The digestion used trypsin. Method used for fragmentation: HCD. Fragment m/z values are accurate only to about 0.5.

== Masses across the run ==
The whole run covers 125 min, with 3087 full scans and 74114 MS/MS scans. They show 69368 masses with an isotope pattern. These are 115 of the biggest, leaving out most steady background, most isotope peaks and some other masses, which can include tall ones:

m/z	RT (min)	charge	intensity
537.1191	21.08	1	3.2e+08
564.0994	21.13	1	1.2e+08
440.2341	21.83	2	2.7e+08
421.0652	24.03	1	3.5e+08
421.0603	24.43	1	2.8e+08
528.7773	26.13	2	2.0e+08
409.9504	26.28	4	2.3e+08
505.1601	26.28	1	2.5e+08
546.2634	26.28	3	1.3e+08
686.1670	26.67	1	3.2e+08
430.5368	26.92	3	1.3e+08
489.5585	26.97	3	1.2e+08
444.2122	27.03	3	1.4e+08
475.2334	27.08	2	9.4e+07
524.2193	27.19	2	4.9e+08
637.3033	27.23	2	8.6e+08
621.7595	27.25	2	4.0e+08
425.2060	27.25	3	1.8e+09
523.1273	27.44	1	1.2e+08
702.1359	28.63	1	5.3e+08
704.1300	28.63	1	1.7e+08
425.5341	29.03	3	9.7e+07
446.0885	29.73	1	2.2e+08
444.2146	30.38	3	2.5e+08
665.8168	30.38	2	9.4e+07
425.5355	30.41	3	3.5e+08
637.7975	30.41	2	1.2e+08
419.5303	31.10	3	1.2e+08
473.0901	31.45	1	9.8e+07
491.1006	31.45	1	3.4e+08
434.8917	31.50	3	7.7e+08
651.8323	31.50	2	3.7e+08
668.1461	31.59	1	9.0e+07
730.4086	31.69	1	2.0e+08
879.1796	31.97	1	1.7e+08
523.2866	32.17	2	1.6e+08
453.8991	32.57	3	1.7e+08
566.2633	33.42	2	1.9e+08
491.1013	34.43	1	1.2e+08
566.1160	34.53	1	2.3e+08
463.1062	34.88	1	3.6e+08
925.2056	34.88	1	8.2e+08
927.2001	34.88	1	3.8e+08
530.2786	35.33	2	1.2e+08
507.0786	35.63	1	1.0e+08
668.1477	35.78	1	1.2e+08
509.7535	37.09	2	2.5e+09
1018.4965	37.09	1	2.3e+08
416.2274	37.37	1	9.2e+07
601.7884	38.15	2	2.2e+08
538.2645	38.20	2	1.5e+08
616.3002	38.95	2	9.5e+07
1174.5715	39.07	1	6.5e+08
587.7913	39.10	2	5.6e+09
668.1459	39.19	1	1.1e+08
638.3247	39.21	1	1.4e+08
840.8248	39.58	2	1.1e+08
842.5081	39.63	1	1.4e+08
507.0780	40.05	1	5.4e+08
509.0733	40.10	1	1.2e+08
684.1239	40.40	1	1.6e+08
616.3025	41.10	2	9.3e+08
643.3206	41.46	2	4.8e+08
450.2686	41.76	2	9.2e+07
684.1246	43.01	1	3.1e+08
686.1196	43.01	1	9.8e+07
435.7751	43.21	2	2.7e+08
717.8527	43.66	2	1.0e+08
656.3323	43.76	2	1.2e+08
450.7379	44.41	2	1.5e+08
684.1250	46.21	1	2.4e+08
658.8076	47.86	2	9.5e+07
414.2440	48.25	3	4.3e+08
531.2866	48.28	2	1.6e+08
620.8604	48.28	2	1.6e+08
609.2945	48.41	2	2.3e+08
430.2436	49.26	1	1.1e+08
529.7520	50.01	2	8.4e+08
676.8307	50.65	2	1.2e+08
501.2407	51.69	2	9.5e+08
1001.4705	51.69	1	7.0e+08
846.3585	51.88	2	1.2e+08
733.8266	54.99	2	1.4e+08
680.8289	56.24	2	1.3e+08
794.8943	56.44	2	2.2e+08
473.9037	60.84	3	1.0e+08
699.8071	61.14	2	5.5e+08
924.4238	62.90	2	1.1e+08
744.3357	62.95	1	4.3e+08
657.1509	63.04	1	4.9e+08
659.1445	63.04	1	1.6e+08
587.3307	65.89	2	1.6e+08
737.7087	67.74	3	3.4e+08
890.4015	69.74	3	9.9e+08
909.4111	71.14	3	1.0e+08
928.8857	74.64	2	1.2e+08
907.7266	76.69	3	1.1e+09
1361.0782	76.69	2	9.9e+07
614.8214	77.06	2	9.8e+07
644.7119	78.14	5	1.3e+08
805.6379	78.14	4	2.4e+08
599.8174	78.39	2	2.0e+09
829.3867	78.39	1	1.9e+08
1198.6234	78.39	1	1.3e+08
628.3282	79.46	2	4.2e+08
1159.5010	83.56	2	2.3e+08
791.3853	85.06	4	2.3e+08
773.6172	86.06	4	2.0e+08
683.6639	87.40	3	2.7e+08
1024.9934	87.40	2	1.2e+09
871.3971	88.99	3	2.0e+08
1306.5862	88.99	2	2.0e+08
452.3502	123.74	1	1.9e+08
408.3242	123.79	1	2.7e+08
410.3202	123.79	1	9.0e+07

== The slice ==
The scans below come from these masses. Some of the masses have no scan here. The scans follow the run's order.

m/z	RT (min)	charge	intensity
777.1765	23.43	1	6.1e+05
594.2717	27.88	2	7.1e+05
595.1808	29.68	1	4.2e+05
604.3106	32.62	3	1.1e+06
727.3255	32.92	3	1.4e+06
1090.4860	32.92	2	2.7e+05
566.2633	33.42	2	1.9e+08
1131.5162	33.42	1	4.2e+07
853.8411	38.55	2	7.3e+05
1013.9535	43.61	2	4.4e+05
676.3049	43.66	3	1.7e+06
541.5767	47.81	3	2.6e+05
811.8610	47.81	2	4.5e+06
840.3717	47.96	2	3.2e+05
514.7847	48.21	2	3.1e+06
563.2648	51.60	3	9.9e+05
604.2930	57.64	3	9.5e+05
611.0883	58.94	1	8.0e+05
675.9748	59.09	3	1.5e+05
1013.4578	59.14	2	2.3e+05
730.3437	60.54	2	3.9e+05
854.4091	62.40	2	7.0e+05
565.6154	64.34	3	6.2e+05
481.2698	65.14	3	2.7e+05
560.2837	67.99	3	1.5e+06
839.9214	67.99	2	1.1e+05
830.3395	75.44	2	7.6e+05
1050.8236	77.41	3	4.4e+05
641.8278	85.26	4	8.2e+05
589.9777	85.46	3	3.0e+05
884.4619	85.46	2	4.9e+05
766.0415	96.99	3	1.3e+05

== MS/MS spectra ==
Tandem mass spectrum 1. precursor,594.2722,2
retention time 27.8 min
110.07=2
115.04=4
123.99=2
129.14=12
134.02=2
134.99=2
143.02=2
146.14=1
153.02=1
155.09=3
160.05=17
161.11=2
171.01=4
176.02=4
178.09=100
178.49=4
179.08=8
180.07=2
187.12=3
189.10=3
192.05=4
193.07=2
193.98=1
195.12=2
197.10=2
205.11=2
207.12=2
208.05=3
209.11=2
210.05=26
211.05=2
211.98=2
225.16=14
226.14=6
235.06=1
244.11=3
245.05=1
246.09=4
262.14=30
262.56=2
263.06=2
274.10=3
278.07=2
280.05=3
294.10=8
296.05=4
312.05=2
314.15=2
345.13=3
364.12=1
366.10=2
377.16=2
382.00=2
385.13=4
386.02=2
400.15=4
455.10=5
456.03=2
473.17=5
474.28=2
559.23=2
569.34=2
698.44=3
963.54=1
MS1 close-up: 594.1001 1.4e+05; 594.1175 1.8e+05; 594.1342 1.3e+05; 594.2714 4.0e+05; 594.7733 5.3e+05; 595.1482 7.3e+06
Peaks accounted for:
| m/z | ion |
|---|---|
| 134.02 | y1 +D |
| 262.14 | y2 +K |
| 377.16 | y3 +D |
| 225.16 | b2 +SH |
| 385.13 | b3 +C(cam) |
| 569.34 | b5 +IA |
| 698.44 | b6 +E |
| 244.11 | y2-H2O |
| 207.12 | b2-H2O |
| 197.10 | a2 |
| 110.07 | imm. H |
Proposed peptide: SHC(cam)IAEIDKD
ID confidence: confident

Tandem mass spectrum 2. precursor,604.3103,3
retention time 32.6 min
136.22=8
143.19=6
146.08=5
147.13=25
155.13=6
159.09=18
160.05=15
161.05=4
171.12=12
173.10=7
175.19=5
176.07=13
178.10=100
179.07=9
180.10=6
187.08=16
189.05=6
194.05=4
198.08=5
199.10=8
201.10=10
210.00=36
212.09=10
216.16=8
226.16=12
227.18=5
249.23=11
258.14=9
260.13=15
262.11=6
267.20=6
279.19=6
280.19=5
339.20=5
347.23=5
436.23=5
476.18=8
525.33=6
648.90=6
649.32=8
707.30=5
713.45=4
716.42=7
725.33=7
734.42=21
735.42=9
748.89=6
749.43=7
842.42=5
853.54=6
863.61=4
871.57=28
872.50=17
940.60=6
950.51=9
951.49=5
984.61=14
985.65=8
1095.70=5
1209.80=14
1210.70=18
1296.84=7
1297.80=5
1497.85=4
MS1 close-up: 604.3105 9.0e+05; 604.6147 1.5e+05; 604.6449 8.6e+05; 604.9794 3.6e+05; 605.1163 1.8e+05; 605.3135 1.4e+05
Peaks accounted for:
| m/z | ion |
|---|---|
| 147.13 | y1 +K |
| 260.13 | y2 +L |
| 347.23 | y3 +S |
| 734.42 | y6 +EEE |
| 871.57 | y7 +H |
| 436.23 | y7^2 |
| 984.61 | y8 +L |
| 1209.80 | y10 +PQ |
| 1296.84 | y11 +S |
| 649.32 | y11^2 |
| 713.45 | y12^2 +E |
| 748.89 | y13^2 +A |
| 216.16 | b2 +KS |
| 258.14 | b5^2 +VAE |
| 940.60 | b9 |
| 716.42 | y6-H2O |
| 853.54 | y7-H2O |
| 1095.70 | y9-NH3 |
| 199.10 | b2-NH3 |
| 735.42 | y6 isotope |
| 872.50 | y7 isotope |
| 985.65 | y8 isotope |
| 1297.80 | y11 isotope |
Proposed peptide: KSVAESPQLHEEESLK
ID confidence: confident

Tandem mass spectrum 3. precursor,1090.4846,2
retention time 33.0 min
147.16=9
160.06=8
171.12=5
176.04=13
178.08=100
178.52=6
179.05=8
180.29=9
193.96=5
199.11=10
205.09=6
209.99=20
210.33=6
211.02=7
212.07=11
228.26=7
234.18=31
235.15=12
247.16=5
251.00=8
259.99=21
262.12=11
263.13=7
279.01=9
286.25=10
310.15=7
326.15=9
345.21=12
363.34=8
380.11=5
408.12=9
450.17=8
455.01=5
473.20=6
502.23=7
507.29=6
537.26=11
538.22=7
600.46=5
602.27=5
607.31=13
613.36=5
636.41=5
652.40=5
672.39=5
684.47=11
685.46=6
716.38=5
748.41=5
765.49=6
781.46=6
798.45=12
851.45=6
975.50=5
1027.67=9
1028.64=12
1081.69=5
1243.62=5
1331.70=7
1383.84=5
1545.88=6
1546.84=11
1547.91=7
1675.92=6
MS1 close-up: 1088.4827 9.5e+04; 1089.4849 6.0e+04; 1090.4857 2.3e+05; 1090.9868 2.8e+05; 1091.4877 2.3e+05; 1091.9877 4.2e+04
Peaks accounted for:
| m/z | ion |
|---|---|
| 147.16 | y1 +K |
| 234.18 | y2 +S |
| 363.34 | y3 +E |
| 450.17 | y4 +S |
| 537.26 | y5 +S |
| 684.47 | y6 +F |
| 798.45 | y7 +N |
| 1027.67 | y9 +TQ |
| 1243.62 | y11 +TD |
| 228.26 | b2 +KV |
| 345.21 | y3-H2O |
| 781.46 | y7-NH3 |
| 613.36 | y11-H2O^2 |
| 210.33 | b2-H2O |
| 326.15 | b3-NH3 |
| 607.31 | a5 |
| 1081.69 | precursor-H2O^2 |
| 685.46 | y6 isotope |
Proposed peptide: KVDYESQSTDTQNFSSESK
ID confidence: confident

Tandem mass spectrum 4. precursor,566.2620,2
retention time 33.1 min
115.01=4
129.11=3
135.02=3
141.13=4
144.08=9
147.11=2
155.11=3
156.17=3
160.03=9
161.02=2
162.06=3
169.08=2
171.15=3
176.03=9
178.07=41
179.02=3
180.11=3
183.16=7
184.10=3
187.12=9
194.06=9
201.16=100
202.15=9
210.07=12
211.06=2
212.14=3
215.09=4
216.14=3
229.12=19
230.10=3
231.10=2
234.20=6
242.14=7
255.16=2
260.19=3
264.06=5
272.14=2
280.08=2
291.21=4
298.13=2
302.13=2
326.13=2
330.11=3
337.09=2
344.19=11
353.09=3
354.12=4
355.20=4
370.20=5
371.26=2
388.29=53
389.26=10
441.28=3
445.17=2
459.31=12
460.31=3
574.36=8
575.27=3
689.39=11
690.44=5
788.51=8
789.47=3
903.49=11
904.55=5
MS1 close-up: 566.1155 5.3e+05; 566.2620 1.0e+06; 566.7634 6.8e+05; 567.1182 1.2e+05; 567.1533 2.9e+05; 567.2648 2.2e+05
Peaks accounted for:
| m/z | ion |
|---|---|
| 147.11 | y1 +K |
| 234.20 | y2 +S |
| 291.21 | y3 +G |
| 388.29 | y4 +P |
| 459.31 | y5 +A |
| 574.36 | y6 +D |
| 689.39 | y7 +D |
| 788.51 | y8 +V |
| 903.49 | y9 +D |
| 229.12 | b2 +DL |
| 344.19 | b3 +D |
| 129.11 | y1-H2O |
| 370.20 | y4-H2O |
| 441.28 | y5-H2O |
| 326.13 | b3-H2O |
| 201.16 | a2 |
| 389.26 | y4 isotope |
| 460.31 | y5 isotope |
| 575.27 | y6 isotope |
| 690.44 | y7 isotope |
| 789.47 | y8 isotope |
| 904.55 | y9 isotope |
Proposed peptide: DLDVDDAPGSK
ID confidence: confident

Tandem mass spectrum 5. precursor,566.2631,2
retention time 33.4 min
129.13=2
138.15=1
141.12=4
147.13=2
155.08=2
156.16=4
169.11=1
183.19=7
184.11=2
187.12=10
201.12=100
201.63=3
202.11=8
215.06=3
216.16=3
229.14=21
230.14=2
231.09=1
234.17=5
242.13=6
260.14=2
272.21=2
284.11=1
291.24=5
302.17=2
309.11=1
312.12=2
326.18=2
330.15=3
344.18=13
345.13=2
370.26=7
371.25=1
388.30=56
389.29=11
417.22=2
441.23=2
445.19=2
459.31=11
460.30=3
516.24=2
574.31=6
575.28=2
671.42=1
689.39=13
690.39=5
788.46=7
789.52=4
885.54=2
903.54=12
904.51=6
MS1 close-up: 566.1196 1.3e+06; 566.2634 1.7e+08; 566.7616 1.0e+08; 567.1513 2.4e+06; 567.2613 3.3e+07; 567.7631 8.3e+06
Same precursor as scan 4 and at about the same time. The peaks in common include that scan's y2, y3, y4, y5, y6, y7, y8 and y9.
Peaks accounted for:
| m/z | ion |
|---|---|
| 147.13 | y1 +K |
| 234.17 | y2 +S |
| 291.24 | y3 +G |
| 388.30 | y4 +P |
| 459.31 | y5 +A |
| 574.31 | y6 +D |
| 689.39 | y7 +D |
| 788.46 | y8 +V |
| 903.54 | y9 +D |
| 229.14 | b2 +DL |
| 344.18 | b3 +D |
| 129.13 | y1-H2O |
| 370.26 | y4-H2O |
| 441.23 | y5-H2O |
| 201.12 | a2 |
| 389.29 | y4 isotope |
| 460.30 | y5 isotope |
| 575.28 | y6 isotope |
| 690.39 | y7 isotope |
| 789.52 | y8 isotope |
| 904.51 | y9 isotope |
Proposed peptide: DLDVDDAPGSK
ID confidence: confident

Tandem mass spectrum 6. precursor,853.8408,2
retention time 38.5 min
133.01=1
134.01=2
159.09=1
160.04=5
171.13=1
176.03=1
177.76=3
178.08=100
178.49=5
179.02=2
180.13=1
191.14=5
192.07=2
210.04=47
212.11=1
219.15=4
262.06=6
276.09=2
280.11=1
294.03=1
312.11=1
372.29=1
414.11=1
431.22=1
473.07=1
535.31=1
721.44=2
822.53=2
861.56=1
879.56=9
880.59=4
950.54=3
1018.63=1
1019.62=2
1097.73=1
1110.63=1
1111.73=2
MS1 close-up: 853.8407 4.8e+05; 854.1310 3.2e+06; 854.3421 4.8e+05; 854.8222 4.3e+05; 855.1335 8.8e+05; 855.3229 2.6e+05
Peaks accounted for: none
Proposed peptide: no confident match

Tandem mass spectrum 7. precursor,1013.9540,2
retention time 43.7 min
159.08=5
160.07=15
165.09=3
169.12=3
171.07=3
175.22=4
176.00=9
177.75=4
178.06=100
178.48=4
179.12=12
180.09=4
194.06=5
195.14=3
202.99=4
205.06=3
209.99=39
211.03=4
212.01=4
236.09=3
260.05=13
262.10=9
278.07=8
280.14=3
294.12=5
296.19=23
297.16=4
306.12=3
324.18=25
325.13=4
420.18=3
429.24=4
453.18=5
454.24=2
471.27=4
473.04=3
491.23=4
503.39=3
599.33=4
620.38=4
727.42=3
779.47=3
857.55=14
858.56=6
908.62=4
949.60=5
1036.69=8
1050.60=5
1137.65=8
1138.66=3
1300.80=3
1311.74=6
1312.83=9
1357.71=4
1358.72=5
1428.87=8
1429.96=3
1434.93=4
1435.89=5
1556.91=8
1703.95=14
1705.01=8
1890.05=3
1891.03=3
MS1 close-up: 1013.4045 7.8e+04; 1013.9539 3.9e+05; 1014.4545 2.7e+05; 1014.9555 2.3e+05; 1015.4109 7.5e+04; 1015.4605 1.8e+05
Peaks accounted for:
| m/z | ion |
|---|---|
| 175.22 | y1 +R |
| 262.10 | y2 +S |
| 420.18 | y4 +GT |
| 491.23 | y5 +A |
| 620.38 | y6 +E |
| 1137.65 | y12 |
| 1300.80 | y13 +Y |
| 1357.71 | y14 +G |
| 1428.87 | y15 +A |
| 1556.91 | y16 +Q |
| 1703.95 | y17 +F |
| 1890.05 | y18 +W |
| 324.18 | b2 +HW |
| 471.27 | b3 +F |
| 599.33 | b4 +Q |
| 727.42 | b6 +AG |
| 306.12 | b2-H2O |
| 453.18 | b3-H2O |
| 296.19 | a2 |
| 159.08 | imm. W |
| 1138.66 | y12 isotope |
| 1429.96 | y15 isotope |
| 1705.01 | y17 isotope |
| 1891.03 | y18 isotope |
Proposed peptide: HWFQAGYSTSGANEAGTSR
ID confidence: confident

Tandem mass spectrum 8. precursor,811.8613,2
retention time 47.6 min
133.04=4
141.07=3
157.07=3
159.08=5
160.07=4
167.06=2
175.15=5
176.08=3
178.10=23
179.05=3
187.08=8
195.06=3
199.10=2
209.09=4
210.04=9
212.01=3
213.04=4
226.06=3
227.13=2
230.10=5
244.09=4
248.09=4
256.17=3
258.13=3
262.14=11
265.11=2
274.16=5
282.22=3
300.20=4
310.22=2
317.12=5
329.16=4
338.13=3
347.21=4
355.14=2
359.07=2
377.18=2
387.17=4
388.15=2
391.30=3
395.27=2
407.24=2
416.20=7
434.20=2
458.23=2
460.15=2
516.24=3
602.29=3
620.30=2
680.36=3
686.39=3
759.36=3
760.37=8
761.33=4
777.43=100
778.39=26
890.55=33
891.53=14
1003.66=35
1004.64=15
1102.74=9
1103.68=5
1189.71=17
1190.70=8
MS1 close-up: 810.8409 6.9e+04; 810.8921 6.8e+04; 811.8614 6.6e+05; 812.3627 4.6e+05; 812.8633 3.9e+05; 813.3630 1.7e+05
Peaks accounted for:
| m/z | ion |
|---|---|
| 175.15 | y1 +R |
| 262.14 | y2 +S |
| 391.30 | y3 +E |
| 680.36 | y5 +C(cam)E |
| 777.43 | y6 +P |
| 890.55 | y7 +L |
| 1003.66 | y8 +L |
| 1102.74 | y9 +V |
| 1189.71 | y10 +S |
| 187.08 | b2 +GE |
| 274.16 | b3 +S |
| 434.20 | b4 +C(cam) |
| 620.30 | b6 +SV |
| 759.36 | y6-H2O |
| 760.37 | y6-NH3 |
| 256.17 | b3-H2O |
| 416.20 | b4-H2O |
| 602.29 | b6-H2O |
| 159.08 | a2 |
| 761.33 | y6-NH3 isotope |
| 778.39 | y6 isotope |
| 891.53 | y7 isotope |
| 1004.64 | y8 isotope |
| 1190.70 | y10 isotope |
Proposed peptide: GESC(cam)SVLLPC(cam)EESR
ID confidence: confident

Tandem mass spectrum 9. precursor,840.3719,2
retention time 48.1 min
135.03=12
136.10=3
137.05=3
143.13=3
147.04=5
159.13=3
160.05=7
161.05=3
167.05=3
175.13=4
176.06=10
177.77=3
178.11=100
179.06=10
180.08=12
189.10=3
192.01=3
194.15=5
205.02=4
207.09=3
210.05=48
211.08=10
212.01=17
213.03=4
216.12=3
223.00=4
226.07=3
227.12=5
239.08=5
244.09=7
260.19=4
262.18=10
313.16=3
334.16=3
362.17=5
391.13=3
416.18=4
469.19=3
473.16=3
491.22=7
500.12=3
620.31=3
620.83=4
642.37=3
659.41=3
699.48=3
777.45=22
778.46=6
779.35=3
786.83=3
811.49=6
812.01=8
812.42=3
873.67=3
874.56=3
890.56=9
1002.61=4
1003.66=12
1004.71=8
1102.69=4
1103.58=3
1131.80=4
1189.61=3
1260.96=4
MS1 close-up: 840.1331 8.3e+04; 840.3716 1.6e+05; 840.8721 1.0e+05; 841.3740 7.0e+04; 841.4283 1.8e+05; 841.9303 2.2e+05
Compared with scan 8, the neutral mass is about 57.02 Da heavier. The peaks in common include scan 8's y1, y2, y3, y6, y7, y8, y9 and y10. Moved by the same mass: scan 8's b4 to 491.22.
Peaks accounted for:
| m/z | ion |
|---|---|
| 175.13 | y1 +R |
| 262.18 | y2 +S |
| 391.13 | y3 +E |
| 777.45 | y6 +PC(cam)E |
| 890.56 | y7 +L |
| 1003.66 | y8 +L |
| 1102.69 | y9 +V |
| 1189.61 | y10 +S |
| 491.22 | b4 |
| 226.07 | b2-H2O |
| 313.16 | b3-H2O |
| 473.16 | b4-H2O |
| 659.41 | b6-H2O |
| 216.12 | a2 |
| 778.46 | y6 isotope |
| 1004.71 | y8 isotope |
| 1103.58 | y9 isotope |
Proposed peptide: (cam)-GESC(cam)SVLLPC(cam)EESR
ID confidence: leaning

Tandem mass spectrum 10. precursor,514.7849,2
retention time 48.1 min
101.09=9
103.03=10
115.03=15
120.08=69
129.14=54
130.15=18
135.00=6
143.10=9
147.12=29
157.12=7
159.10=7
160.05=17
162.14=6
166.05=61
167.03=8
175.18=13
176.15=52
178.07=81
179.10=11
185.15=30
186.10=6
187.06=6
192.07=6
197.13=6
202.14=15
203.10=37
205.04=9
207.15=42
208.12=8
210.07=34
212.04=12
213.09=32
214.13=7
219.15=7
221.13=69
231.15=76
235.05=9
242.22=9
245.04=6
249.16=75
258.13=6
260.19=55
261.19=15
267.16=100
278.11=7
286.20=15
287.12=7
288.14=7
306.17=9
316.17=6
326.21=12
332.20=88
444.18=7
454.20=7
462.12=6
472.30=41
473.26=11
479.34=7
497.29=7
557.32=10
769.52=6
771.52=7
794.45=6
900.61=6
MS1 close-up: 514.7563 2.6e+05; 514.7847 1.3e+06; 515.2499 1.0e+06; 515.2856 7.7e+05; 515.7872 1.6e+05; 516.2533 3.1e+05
Peaks accounted for:
| m/z | ion |
|---|---|
| 147.12 | y1 +K |
| 260.19 | y2 +L |
| 472.30 | y4 +PD |
| 771.52 | y7 +DAL |
| 900.61 | y8 +E |
| 258.13 | b2 +KE |
| 444.18 | b4 +DA |
| 557.32 | b5 +L |
| 769.52 | b7 +PD |
| 129.14 | y1-H2O |
| 242.22 | y2-H2O |
| 454.20 | y4-H2O |
| 101.09 | a1 |
| 473.26 | y4 isotope |
Proposed peptide: KEDALPDLK
ID confidence: leaning

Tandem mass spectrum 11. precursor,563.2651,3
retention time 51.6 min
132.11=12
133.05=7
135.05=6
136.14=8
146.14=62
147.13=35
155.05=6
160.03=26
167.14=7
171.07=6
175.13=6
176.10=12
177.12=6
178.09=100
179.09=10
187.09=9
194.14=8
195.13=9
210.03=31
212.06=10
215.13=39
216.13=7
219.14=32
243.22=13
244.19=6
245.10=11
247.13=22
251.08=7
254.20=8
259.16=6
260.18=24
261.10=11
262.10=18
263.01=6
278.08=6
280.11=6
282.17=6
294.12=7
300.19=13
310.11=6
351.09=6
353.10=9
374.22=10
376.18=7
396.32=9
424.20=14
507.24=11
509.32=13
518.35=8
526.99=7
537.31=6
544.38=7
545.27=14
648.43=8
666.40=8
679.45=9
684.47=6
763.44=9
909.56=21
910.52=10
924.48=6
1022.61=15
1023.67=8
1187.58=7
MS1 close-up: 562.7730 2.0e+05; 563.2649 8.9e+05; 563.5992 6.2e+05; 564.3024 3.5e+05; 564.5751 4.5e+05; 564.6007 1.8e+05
Peaks accounted for:
| m/z | ion |
|---|---|
| 147.13 | y1 +K |
| 260.18 | y2 +I |
| 195.13 | y3^2 +E |
| 518.35 | y4 +E |
| 909.56 | y7 +FED |
| 1022.61 | y8 +L |
| 243.22 | b2 +IE |
| 300.19 | b3 +G |
| 282.17 | b3-H2O |
| 215.13 | a2 |
| 910.52 | y7 isotope |
| 1023.67 | y8 isotope |
Proposed peptide: IEGGDGHLFEDEEIK
ID confidence: confident

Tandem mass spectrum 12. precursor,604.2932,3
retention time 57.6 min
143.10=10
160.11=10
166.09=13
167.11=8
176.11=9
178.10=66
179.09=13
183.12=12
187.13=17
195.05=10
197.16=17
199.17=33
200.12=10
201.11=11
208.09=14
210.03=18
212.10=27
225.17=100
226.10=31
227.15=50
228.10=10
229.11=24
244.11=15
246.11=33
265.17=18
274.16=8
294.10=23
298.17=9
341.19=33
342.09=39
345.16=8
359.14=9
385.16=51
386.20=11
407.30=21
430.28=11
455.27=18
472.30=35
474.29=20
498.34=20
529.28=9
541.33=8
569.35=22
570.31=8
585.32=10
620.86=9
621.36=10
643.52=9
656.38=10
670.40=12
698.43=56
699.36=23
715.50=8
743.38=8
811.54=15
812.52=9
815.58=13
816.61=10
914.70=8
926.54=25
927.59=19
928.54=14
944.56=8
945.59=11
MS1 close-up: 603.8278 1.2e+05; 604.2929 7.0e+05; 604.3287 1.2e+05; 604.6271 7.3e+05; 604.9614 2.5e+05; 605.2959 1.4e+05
Relative to scan 1, this peptide measures about 623.33 Da heavier. The peaks in common include scan 1's b2, b3, b5 and b6.
Peaks accounted for:
| m/z | ion |
|---|---|
| 246.11 | y2 +NL |
| 472.30 | y4 +PE |
| 225.17 | b2 +SH |
| 385.16 | b3 +C(cam) |
| 498.34 | b4 +I |
| 569.35 | b5 +A |
| 698.43 | b6 +E |
| 811.54 | b7 +I |
| 926.54 | b8 +D |
| 585.32 | b10^2 +KD |
| 620.86 | b11^2 +A |
| 197.16 | a2 |
| 541.33 | a5 |
| 670.40 | b12^2 or a6 |
| 386.20 | b3 isotope |
| 570.31 | b5 isotope |
| 699.36 | b6 isotope |
| 812.52 | b7 isotope |
| 927.59 | b8 isotope |
Proposed peptide: SHC(cam)IAEIDKDAVPENL
ID confidence: confident

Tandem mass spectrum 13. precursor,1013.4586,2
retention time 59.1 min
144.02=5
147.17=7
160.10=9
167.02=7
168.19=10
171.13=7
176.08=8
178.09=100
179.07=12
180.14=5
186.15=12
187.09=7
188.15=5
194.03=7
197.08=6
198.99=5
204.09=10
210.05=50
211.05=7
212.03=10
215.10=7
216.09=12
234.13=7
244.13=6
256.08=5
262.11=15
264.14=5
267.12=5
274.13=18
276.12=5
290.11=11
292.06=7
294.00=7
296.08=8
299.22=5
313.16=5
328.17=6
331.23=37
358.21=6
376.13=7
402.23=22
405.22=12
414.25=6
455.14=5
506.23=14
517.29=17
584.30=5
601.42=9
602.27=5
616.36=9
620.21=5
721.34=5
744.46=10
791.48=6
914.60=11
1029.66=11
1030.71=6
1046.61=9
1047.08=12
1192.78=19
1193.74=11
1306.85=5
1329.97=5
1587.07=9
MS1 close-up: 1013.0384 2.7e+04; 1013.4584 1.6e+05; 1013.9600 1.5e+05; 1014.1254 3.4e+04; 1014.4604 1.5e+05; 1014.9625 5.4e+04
Peaks accounted for:
| m/z | ion |
|---|---|
| 147.17 | y1 +K |
| 234.13 | y2 +S |
| 331.23 | y3 +P |
| 402.23 | y4 +A |
| 517.29 | y5 +D |
| 616.36 | y6 +V |
| 744.46 | y7 +Q |
| 914.60 | y9 +GI |
| 1029.66 | y10 +D |
| 1192.78 | y11 +Y |
| 216.09 | b2 +NT |
| 376.13 | b3 +C(cam) |
| 620.21 | b5 +ED |
| 721.34 | b6 +T |
| 313.16 | y3-H2O |
| 506.23 | y10-H2O^2 |
| 198.99 | b2-NH3 |
| 358.21 | b3-H2O |
| 1030.71 | y10 isotope |
| 1193.74 | y11 isotope |
Proposed peptide: NTC(cam)EDTLYDGIQVDAPSK
ID confidence: confident

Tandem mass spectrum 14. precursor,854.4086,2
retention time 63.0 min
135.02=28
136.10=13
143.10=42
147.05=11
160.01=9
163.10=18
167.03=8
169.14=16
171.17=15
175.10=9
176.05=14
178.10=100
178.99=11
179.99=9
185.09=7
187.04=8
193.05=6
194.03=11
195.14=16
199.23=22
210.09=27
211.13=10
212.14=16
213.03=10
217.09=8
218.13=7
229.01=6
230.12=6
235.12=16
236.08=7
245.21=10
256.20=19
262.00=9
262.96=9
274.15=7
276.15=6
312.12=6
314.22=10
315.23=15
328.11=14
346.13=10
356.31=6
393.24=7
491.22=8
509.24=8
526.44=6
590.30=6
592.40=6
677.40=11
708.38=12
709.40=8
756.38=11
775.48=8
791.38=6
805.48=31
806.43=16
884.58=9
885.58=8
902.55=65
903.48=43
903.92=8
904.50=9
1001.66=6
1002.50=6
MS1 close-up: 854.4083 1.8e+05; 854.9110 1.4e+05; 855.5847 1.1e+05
Peaks accounted for:
| m/z | ion |
|---|---|
| 147.05 | y1 +K |
| 708.38 | y6 |
| 805.48 | y7 +P |
| 902.55 | y8 +P |
| 1001.66 | y9 +V |
| 199.23 | b2 +VV |
| 314.22 | b3 +D |
| 245.21 | y2-NH3 |
| 526.44 | b5-H2O |
| 171.17 | a2 |
| 136.10 | imm. Y |
Proposed peptide: VVDETYVPPPFSDDK
ID confidence: confident

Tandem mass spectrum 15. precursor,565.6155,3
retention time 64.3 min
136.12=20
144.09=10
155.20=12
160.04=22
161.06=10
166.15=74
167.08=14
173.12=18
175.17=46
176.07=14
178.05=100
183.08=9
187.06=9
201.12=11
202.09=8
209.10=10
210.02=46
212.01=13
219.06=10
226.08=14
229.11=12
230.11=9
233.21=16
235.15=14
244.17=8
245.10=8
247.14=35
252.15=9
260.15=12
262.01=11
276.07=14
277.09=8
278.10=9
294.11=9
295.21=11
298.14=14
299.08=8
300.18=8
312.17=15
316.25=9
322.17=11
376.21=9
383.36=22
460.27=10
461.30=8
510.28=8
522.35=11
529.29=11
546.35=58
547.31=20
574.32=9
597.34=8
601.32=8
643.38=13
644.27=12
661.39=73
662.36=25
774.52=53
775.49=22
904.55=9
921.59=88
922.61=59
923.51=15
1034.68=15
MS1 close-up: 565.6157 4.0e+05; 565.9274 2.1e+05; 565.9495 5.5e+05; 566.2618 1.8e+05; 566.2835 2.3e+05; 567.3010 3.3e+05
Peaks accounted for:
| m/z | ion |
|---|---|
| 175.17 | y1 +R |
| 312.17 | y2 +H |
| 383.36 | y3 +A |
| 546.35 | y4 +Y |
| 247.14 | b2 +VM(ox) |
| 460.27 | b4 +VN |
| 574.32 | b5 +N |
| 643.38 | b6-H2O or y5-H2O |
| 661.39 | y5 or b6 |
| 774.52 | y6 or b7 |
| 904.55 | y7-NH3 or b8-NH3 |
| 921.59 | y7 or b8 |
| 1034.68 | y8 or b9 |
| 136.12 | imm. Y |
| 547.31 | y4 isotope |
Proposed peptide: VM(ox)VNNSIFLDYAHR
ID confidence: confident

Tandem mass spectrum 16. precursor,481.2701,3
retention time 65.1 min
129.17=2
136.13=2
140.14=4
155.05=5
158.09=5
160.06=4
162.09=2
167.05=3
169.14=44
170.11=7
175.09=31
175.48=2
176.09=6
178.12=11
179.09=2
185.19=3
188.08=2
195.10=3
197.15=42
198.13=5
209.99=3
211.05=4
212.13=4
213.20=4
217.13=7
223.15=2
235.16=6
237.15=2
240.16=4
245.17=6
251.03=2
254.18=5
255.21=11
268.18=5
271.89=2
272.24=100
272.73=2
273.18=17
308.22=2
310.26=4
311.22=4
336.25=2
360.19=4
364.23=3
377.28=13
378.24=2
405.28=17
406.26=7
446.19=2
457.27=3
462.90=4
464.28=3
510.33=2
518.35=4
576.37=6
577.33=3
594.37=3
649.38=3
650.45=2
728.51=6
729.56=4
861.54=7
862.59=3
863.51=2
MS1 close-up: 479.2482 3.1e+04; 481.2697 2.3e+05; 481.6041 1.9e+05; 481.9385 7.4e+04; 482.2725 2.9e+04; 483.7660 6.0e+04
Peaks accounted for:
| m/z | ion |
|---|---|
| 175.09 | y1 +R |
| 272.24 | y2 +P |
| 728.51 | y6 |
| 518.35 | y9^2 +GIH |
| 197.15 | b2 +PV |
| 310.26 | b3 +I |
| 464.28 | b5 +PG |
| 255.21 | y2-NH3 |
| 169.14 | a2 |
| 729.56 | y6 isotope |
Proposed peptide: PVIPGIHPFPDPR
ID confidence: confident

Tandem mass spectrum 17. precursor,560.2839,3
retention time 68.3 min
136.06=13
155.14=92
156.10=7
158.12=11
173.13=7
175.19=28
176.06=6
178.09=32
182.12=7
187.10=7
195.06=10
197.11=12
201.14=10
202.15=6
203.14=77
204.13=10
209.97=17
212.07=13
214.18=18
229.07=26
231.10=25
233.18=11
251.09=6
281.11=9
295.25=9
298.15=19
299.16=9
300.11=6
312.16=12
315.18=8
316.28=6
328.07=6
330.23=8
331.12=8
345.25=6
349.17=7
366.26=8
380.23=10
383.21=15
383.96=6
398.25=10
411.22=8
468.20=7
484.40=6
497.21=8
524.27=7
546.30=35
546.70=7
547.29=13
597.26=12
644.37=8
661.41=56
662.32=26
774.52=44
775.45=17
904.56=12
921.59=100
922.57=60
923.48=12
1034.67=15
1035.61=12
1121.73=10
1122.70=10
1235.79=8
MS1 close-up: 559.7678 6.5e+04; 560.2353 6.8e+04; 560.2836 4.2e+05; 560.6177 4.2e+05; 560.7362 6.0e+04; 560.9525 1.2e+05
Relative to scan 15, this peptide measures about 15.99 Da lighter. The peaks in common include that scan's y1, y2, y3 and y4. Shifted by that mass: scan 15's b2 to 231.10.
Peaks accounted for:
| m/z | ion |
|---|---|
| 175.19 | y1 +R |
| 312.16 | y2 +H |
| 383.21 | y3 +A |
| 546.30 | y4 +Y |
| 661.41 | y5 +D |
| 774.52 | y6 +L |
| 921.59 | y7 +F |
| 1034.67 | y8 +I |
| 1121.73 | y9 +S |
| 1235.79 | y10 +N |
| 231.10 | b2 +VM |
| 330.23 | b3 +V |
| 158.12 | y1-NH3 |
| 295.25 | y2-NH3 |
| 366.26 | y3-NH3 |
| 644.37 | y5-NH3 |
| 203.14 | a2 |
| 136.06 | imm. Y |
| 662.32 | y5 isotope |
| 775.45 | y6 isotope |
| 922.57 | y7 isotope |
| 1035.61 | y8 isotope |
Proposed peptide: VMVNNSIFLDYAHR
ID confidence: confident

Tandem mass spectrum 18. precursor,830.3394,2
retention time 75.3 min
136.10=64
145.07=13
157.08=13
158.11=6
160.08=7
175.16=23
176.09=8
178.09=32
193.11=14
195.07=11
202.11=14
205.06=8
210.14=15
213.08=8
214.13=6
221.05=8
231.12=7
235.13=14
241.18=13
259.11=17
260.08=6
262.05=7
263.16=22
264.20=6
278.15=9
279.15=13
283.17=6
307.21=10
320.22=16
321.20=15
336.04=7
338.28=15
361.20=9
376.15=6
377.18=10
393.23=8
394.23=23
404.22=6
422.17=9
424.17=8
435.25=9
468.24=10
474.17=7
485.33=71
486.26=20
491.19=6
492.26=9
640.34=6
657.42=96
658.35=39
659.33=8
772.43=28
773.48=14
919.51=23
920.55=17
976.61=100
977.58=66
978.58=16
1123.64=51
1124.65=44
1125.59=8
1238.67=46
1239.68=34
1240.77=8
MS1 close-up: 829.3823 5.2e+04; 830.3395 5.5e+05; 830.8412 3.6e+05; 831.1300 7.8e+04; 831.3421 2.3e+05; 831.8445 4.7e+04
Peaks accounted for:
| m/z | ion |
|---|---|
| 175.16 | y1 +R |
| 338.28 | y2 +Y |
| 485.33 | y3 +F |
| 657.42 | y5 +GD |
| 772.43 | y6 +D |
| 919.51 | y7 +F |
| 976.61 | y8 +G |
| 1123.64 | y9 +F |
| 1238.67 | y10 +D |
| 145.07 | b2 +SG |
| 202.11 | b3 +G |
| 259.11 | b4 +G |
| 422.17 | b5 +Y |
| 320.22 | y2-H2O |
| 468.24 | y3-NH3 |
| 640.34 | y5-NH3 |
| 241.18 | b4-H2O |
| 404.22 | b5-H2O |
| 231.12 | a4 |
| 394.23 | a5 |
| 136.10 | imm. Y |
| 486.26 | y3 isotope |
| 658.35 | y5 isotope |
| 773.48 | y6 isotope |
| 920.55 | y7 isotope |
| 977.58 | y8 isotope |
| 1124.65 | y9 isotope |
| 1239.68 | y10 isotope |
Proposed peptide: SGGGYDFGFDGDFYR
ID confidence: confident

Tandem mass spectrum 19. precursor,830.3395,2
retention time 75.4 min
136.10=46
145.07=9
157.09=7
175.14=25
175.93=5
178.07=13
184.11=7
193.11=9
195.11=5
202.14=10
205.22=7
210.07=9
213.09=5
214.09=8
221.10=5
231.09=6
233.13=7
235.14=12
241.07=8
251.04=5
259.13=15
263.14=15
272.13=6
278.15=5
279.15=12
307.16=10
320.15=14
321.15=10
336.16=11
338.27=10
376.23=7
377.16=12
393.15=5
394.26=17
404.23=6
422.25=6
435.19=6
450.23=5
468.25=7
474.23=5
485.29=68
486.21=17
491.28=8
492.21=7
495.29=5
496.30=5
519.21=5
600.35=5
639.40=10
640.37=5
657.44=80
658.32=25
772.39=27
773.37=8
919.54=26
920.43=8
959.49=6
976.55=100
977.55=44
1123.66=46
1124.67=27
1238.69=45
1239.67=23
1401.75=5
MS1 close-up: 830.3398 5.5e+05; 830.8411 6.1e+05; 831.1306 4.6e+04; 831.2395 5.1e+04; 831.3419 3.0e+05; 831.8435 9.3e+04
The same precursor as scan 18 and at about the same time. Recurring here: scan 18's y2, y3, y5, y6, y7, y8, y9 and y10.
Peaks accounted for:
| m/z | ion |
|---|---|
| 175.14 | y1 +R |
| 338.27 | y2 +Y |
| 485.29 | y3 +F |
| 600.35 | y4 +D |
| 657.44 | y5 +G |
| 772.39 | y6 +D |
| 919.54 | y7 +F |
| 976.55 | y8 +G |
| 1123.66 | y9 +F |
| 1238.69 | y10 +D |
| 1401.75 | y11 +Y |
| 145.07 | b2 +SG |
| 202.14 | b3 +G |
| 259.13 | b4 +G |
| 422.25 | b5 +Y |
| 157.09 | y1-H2O |
| 320.15 | y2-H2O |
| 468.25 | y3-NH3 |
| 639.40 | y5-H2O |
| 959.49 | y8-NH3 |
| 184.11 | b3-H2O |
| 241.07 | b4-H2O |
| 404.23 | b5-H2O |
| 519.21 | b6-H2O |
| 231.09 | a4 |
| 394.26 | a5 |
| 136.10 | imm. Y |
| 486.21 | y3 isotope |
| 658.32 | y5 isotope |
| 773.37 | y6 isotope |
| 920.43 | y7 isotope |
| 977.55 | y8 isotope |
| 1124.67 | y9 isotope |
| 1239.67 | y10 isotope |
Proposed peptide: SGGGYDFGFDGDFYR
ID confidence: confident

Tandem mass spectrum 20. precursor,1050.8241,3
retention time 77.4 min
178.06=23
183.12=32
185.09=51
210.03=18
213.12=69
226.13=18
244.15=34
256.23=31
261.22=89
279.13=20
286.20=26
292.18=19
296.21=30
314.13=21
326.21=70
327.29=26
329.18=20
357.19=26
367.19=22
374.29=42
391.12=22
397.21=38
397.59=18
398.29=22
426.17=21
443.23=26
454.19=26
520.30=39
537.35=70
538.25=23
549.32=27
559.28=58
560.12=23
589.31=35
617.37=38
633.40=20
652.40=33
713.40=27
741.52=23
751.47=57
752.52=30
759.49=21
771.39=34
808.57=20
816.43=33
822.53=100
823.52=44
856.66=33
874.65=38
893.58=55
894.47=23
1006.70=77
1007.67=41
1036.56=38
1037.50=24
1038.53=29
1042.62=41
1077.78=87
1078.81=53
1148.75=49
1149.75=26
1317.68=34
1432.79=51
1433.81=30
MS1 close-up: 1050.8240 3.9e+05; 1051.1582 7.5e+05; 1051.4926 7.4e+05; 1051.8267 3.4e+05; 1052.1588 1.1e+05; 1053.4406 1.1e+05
Peaks accounted for:
| m/z | ion |
|---|---|
| 261.22 | y2 +NK |
| 374.29 | y3 +I |
| 537.35 | y4 +Y |
| 652.40 | y5 +D |
| 751.47 | y6 +V |
| 822.53 | y7 +A |
| 893.58 | y8 +A |
| 1006.70 | y9 +L |
| 1077.78 | y10 +A |
| 1148.75 | y11 +A |
| 213.12 | b2 +DP |
| 326.21 | b3 +I |
| 397.21 | b4 +A |
| 454.19 | b5 +G |
| 617.37 | b6 +Y |
| 874.65 | b8 +KE |
| 1042.62 | b10 +PA |
| 1317.68 | b12 +C(cam)D |
| 1432.79 | b13 +D |
| 185.09 | a2 |
| 538.25 | y4 isotope |
| 752.52 | y6 isotope |
| 823.52 | y7 isotope |
| 894.47 | y8 isotope |
| 1007.67 | y9 isotope |
| 1078.81 | y10 isotope |
| 1149.75 | y11 isotope |
| 1433.81 | b13 isotope |
Proposed peptide: DPIAGYKEPAC(cam)DDPDTEQAALAAVDYINK
ID confidence: confident

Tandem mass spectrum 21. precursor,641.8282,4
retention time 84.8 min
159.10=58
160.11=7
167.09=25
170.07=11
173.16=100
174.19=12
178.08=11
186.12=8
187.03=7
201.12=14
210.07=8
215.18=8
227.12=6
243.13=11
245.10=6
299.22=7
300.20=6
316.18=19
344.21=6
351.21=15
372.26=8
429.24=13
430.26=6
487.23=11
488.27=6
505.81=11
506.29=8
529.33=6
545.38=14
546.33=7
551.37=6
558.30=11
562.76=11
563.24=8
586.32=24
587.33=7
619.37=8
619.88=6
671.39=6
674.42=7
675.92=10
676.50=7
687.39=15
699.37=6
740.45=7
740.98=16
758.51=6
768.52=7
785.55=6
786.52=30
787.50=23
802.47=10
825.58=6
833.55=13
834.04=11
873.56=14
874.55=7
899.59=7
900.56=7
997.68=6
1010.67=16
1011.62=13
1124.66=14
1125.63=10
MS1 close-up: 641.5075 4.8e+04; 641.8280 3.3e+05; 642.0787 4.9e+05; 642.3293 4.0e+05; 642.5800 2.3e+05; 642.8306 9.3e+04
Peaks accounted for:
| m/z | ion |
|---|---|
| 351.21 | y3 +FGK |
| 545.38 | y4 +H(cam) |
| 674.42 | y5 +E |
| 802.47 | y6 +Q |
| 873.56 | y7 +A |
| 505.81 | y8^2 +H |
| 1124.66 | y9 +N |
| 619.37 | y10^2 +L |
| 675.92 | y11^2 +L |
| 740.45 | y12^2 +E |
| 833.55 | y13^2 +W |
| 201.12 | b2 +TV |
| 687.39 | b7 |
| 344.21 | b7^2 |
| 786.52 | b8 +V |
| 899.59 | b9 +I |
| 785.55 | y6-NH3 |
| 768.52 | b8-H2O |
| 173.16 | a2 |
| 758.51 | a8 |
| 1010.67 | y8 or b18^2 |
| 159.10 | imm. W |
| 874.55 | y7 isotope |
Proposed peptide: TVGGKEDVIWELLNHAQEH(cam)FGK
ID confidence: tentative
Close rivals: TVGGKEDVIWELLNHAQE(cam)HFGK [doubtful]
The site of the modification is ambiguous.

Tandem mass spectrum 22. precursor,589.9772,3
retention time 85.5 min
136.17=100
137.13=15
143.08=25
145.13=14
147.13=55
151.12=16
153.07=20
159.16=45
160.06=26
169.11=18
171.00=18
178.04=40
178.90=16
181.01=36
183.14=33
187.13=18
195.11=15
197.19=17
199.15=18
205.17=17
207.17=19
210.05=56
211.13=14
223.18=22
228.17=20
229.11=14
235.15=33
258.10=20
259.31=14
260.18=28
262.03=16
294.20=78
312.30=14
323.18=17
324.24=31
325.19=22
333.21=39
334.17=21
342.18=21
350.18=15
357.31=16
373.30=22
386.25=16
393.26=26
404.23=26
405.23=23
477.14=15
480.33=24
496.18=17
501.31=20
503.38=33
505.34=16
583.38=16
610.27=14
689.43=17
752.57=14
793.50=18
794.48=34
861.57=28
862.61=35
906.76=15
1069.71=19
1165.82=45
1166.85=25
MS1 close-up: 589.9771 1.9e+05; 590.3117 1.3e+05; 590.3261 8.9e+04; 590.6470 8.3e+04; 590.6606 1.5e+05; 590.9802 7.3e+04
Peaks accounted for:
| m/z | ion |
|---|---|
| 147.13 | y1 +K |
| 333.21 | y2 +W |
| 404.23 | y3 +A |
| 503.38 | y4 +V |
| 689.43 | y5 +W |
| 861.57 | y7 +TA |
| 181.01 | b1 +(carb)-H |
| 294.20 | b2 +I |
| 393.26 | b3 +V |
| 197.19 | b3^2 |
| 480.33 | b4 +S |
| 386.25 | y3-H2O |
| 153.07 | a1 |
| 794.48 | y14^2 or b7 |
| 159.16 | imm. W |
Proposed peptide: (carb)-HIVSEQGITAWVAWK
ID confidence: fairly confident

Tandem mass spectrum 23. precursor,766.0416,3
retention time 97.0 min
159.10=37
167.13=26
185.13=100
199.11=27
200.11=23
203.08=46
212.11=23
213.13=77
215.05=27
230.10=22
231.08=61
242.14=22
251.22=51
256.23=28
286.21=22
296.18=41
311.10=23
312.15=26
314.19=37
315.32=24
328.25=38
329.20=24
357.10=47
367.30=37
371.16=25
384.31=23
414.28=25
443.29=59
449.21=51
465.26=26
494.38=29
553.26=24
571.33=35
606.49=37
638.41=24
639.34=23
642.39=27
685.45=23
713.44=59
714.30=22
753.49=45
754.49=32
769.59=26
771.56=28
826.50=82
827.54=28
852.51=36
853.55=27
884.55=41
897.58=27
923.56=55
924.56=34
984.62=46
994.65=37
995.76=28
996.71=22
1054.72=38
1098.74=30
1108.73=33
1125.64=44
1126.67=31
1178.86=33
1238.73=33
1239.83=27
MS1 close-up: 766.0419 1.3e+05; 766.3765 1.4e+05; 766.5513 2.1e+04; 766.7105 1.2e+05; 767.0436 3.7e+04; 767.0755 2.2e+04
Peaks accounted for: none
Proposed peptide: unidentified

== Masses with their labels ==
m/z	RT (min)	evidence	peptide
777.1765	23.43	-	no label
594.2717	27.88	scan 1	SHC(cam)IAEIDKD
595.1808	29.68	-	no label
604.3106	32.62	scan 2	KSVAESPQLHEEESLK
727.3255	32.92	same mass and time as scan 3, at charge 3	KVDYESQSTDTQNFSSESK
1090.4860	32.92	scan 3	KVDYESQSTDTQNFSSESK
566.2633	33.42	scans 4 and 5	DLDVDDAPGSK
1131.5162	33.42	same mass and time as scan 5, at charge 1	DLDVDDAPGSK
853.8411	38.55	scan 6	no label
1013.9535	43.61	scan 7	HWFQAGYSTSGANEAGTSR
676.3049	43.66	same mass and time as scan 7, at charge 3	HWFQAGYSTSGANEAGTSR
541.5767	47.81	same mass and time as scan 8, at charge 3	GESC(cam)SVLLPC(cam)EESR
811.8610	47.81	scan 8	GESC(cam)SVLLPC(cam)EESR
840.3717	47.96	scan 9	(cam)-GESC(cam)SVLLPC(cam)EESR (uncertain)
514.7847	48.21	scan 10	KEDALPDLK (uncertain)
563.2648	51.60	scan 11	IEGGDGHLFEDEEIK
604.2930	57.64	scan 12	SHC(cam)IAEIDKDAVPENL
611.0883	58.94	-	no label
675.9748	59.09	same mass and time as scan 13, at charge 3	NTC(cam)EDTLYDGIQVDAPSK
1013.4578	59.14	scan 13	NTC(cam)EDTLYDGIQVDAPSK
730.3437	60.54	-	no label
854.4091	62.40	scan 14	VVDETYVPPPFSDDK
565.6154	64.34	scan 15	VM(ox)VNNSIFLDYAHR
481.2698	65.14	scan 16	PVIPGIHPFPDPR
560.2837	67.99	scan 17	VMVNNSIFLDYAHR
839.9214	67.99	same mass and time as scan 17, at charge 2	VMVNNSIFLDYAHR
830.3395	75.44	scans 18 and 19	SGGGYDFGFDGDFYR
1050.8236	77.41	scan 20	DPIAGYKEPAC(cam)DDPDTEQAALAAVDYINK
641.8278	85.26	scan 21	TVGGKEDVIWELLNHAQEH(cam)FGK (uncertain)
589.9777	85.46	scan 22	(carb)-HIVSEQGITAWVAWK
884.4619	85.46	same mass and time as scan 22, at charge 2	(carb)-HIVSEQGITAWVAWK
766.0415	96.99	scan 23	no label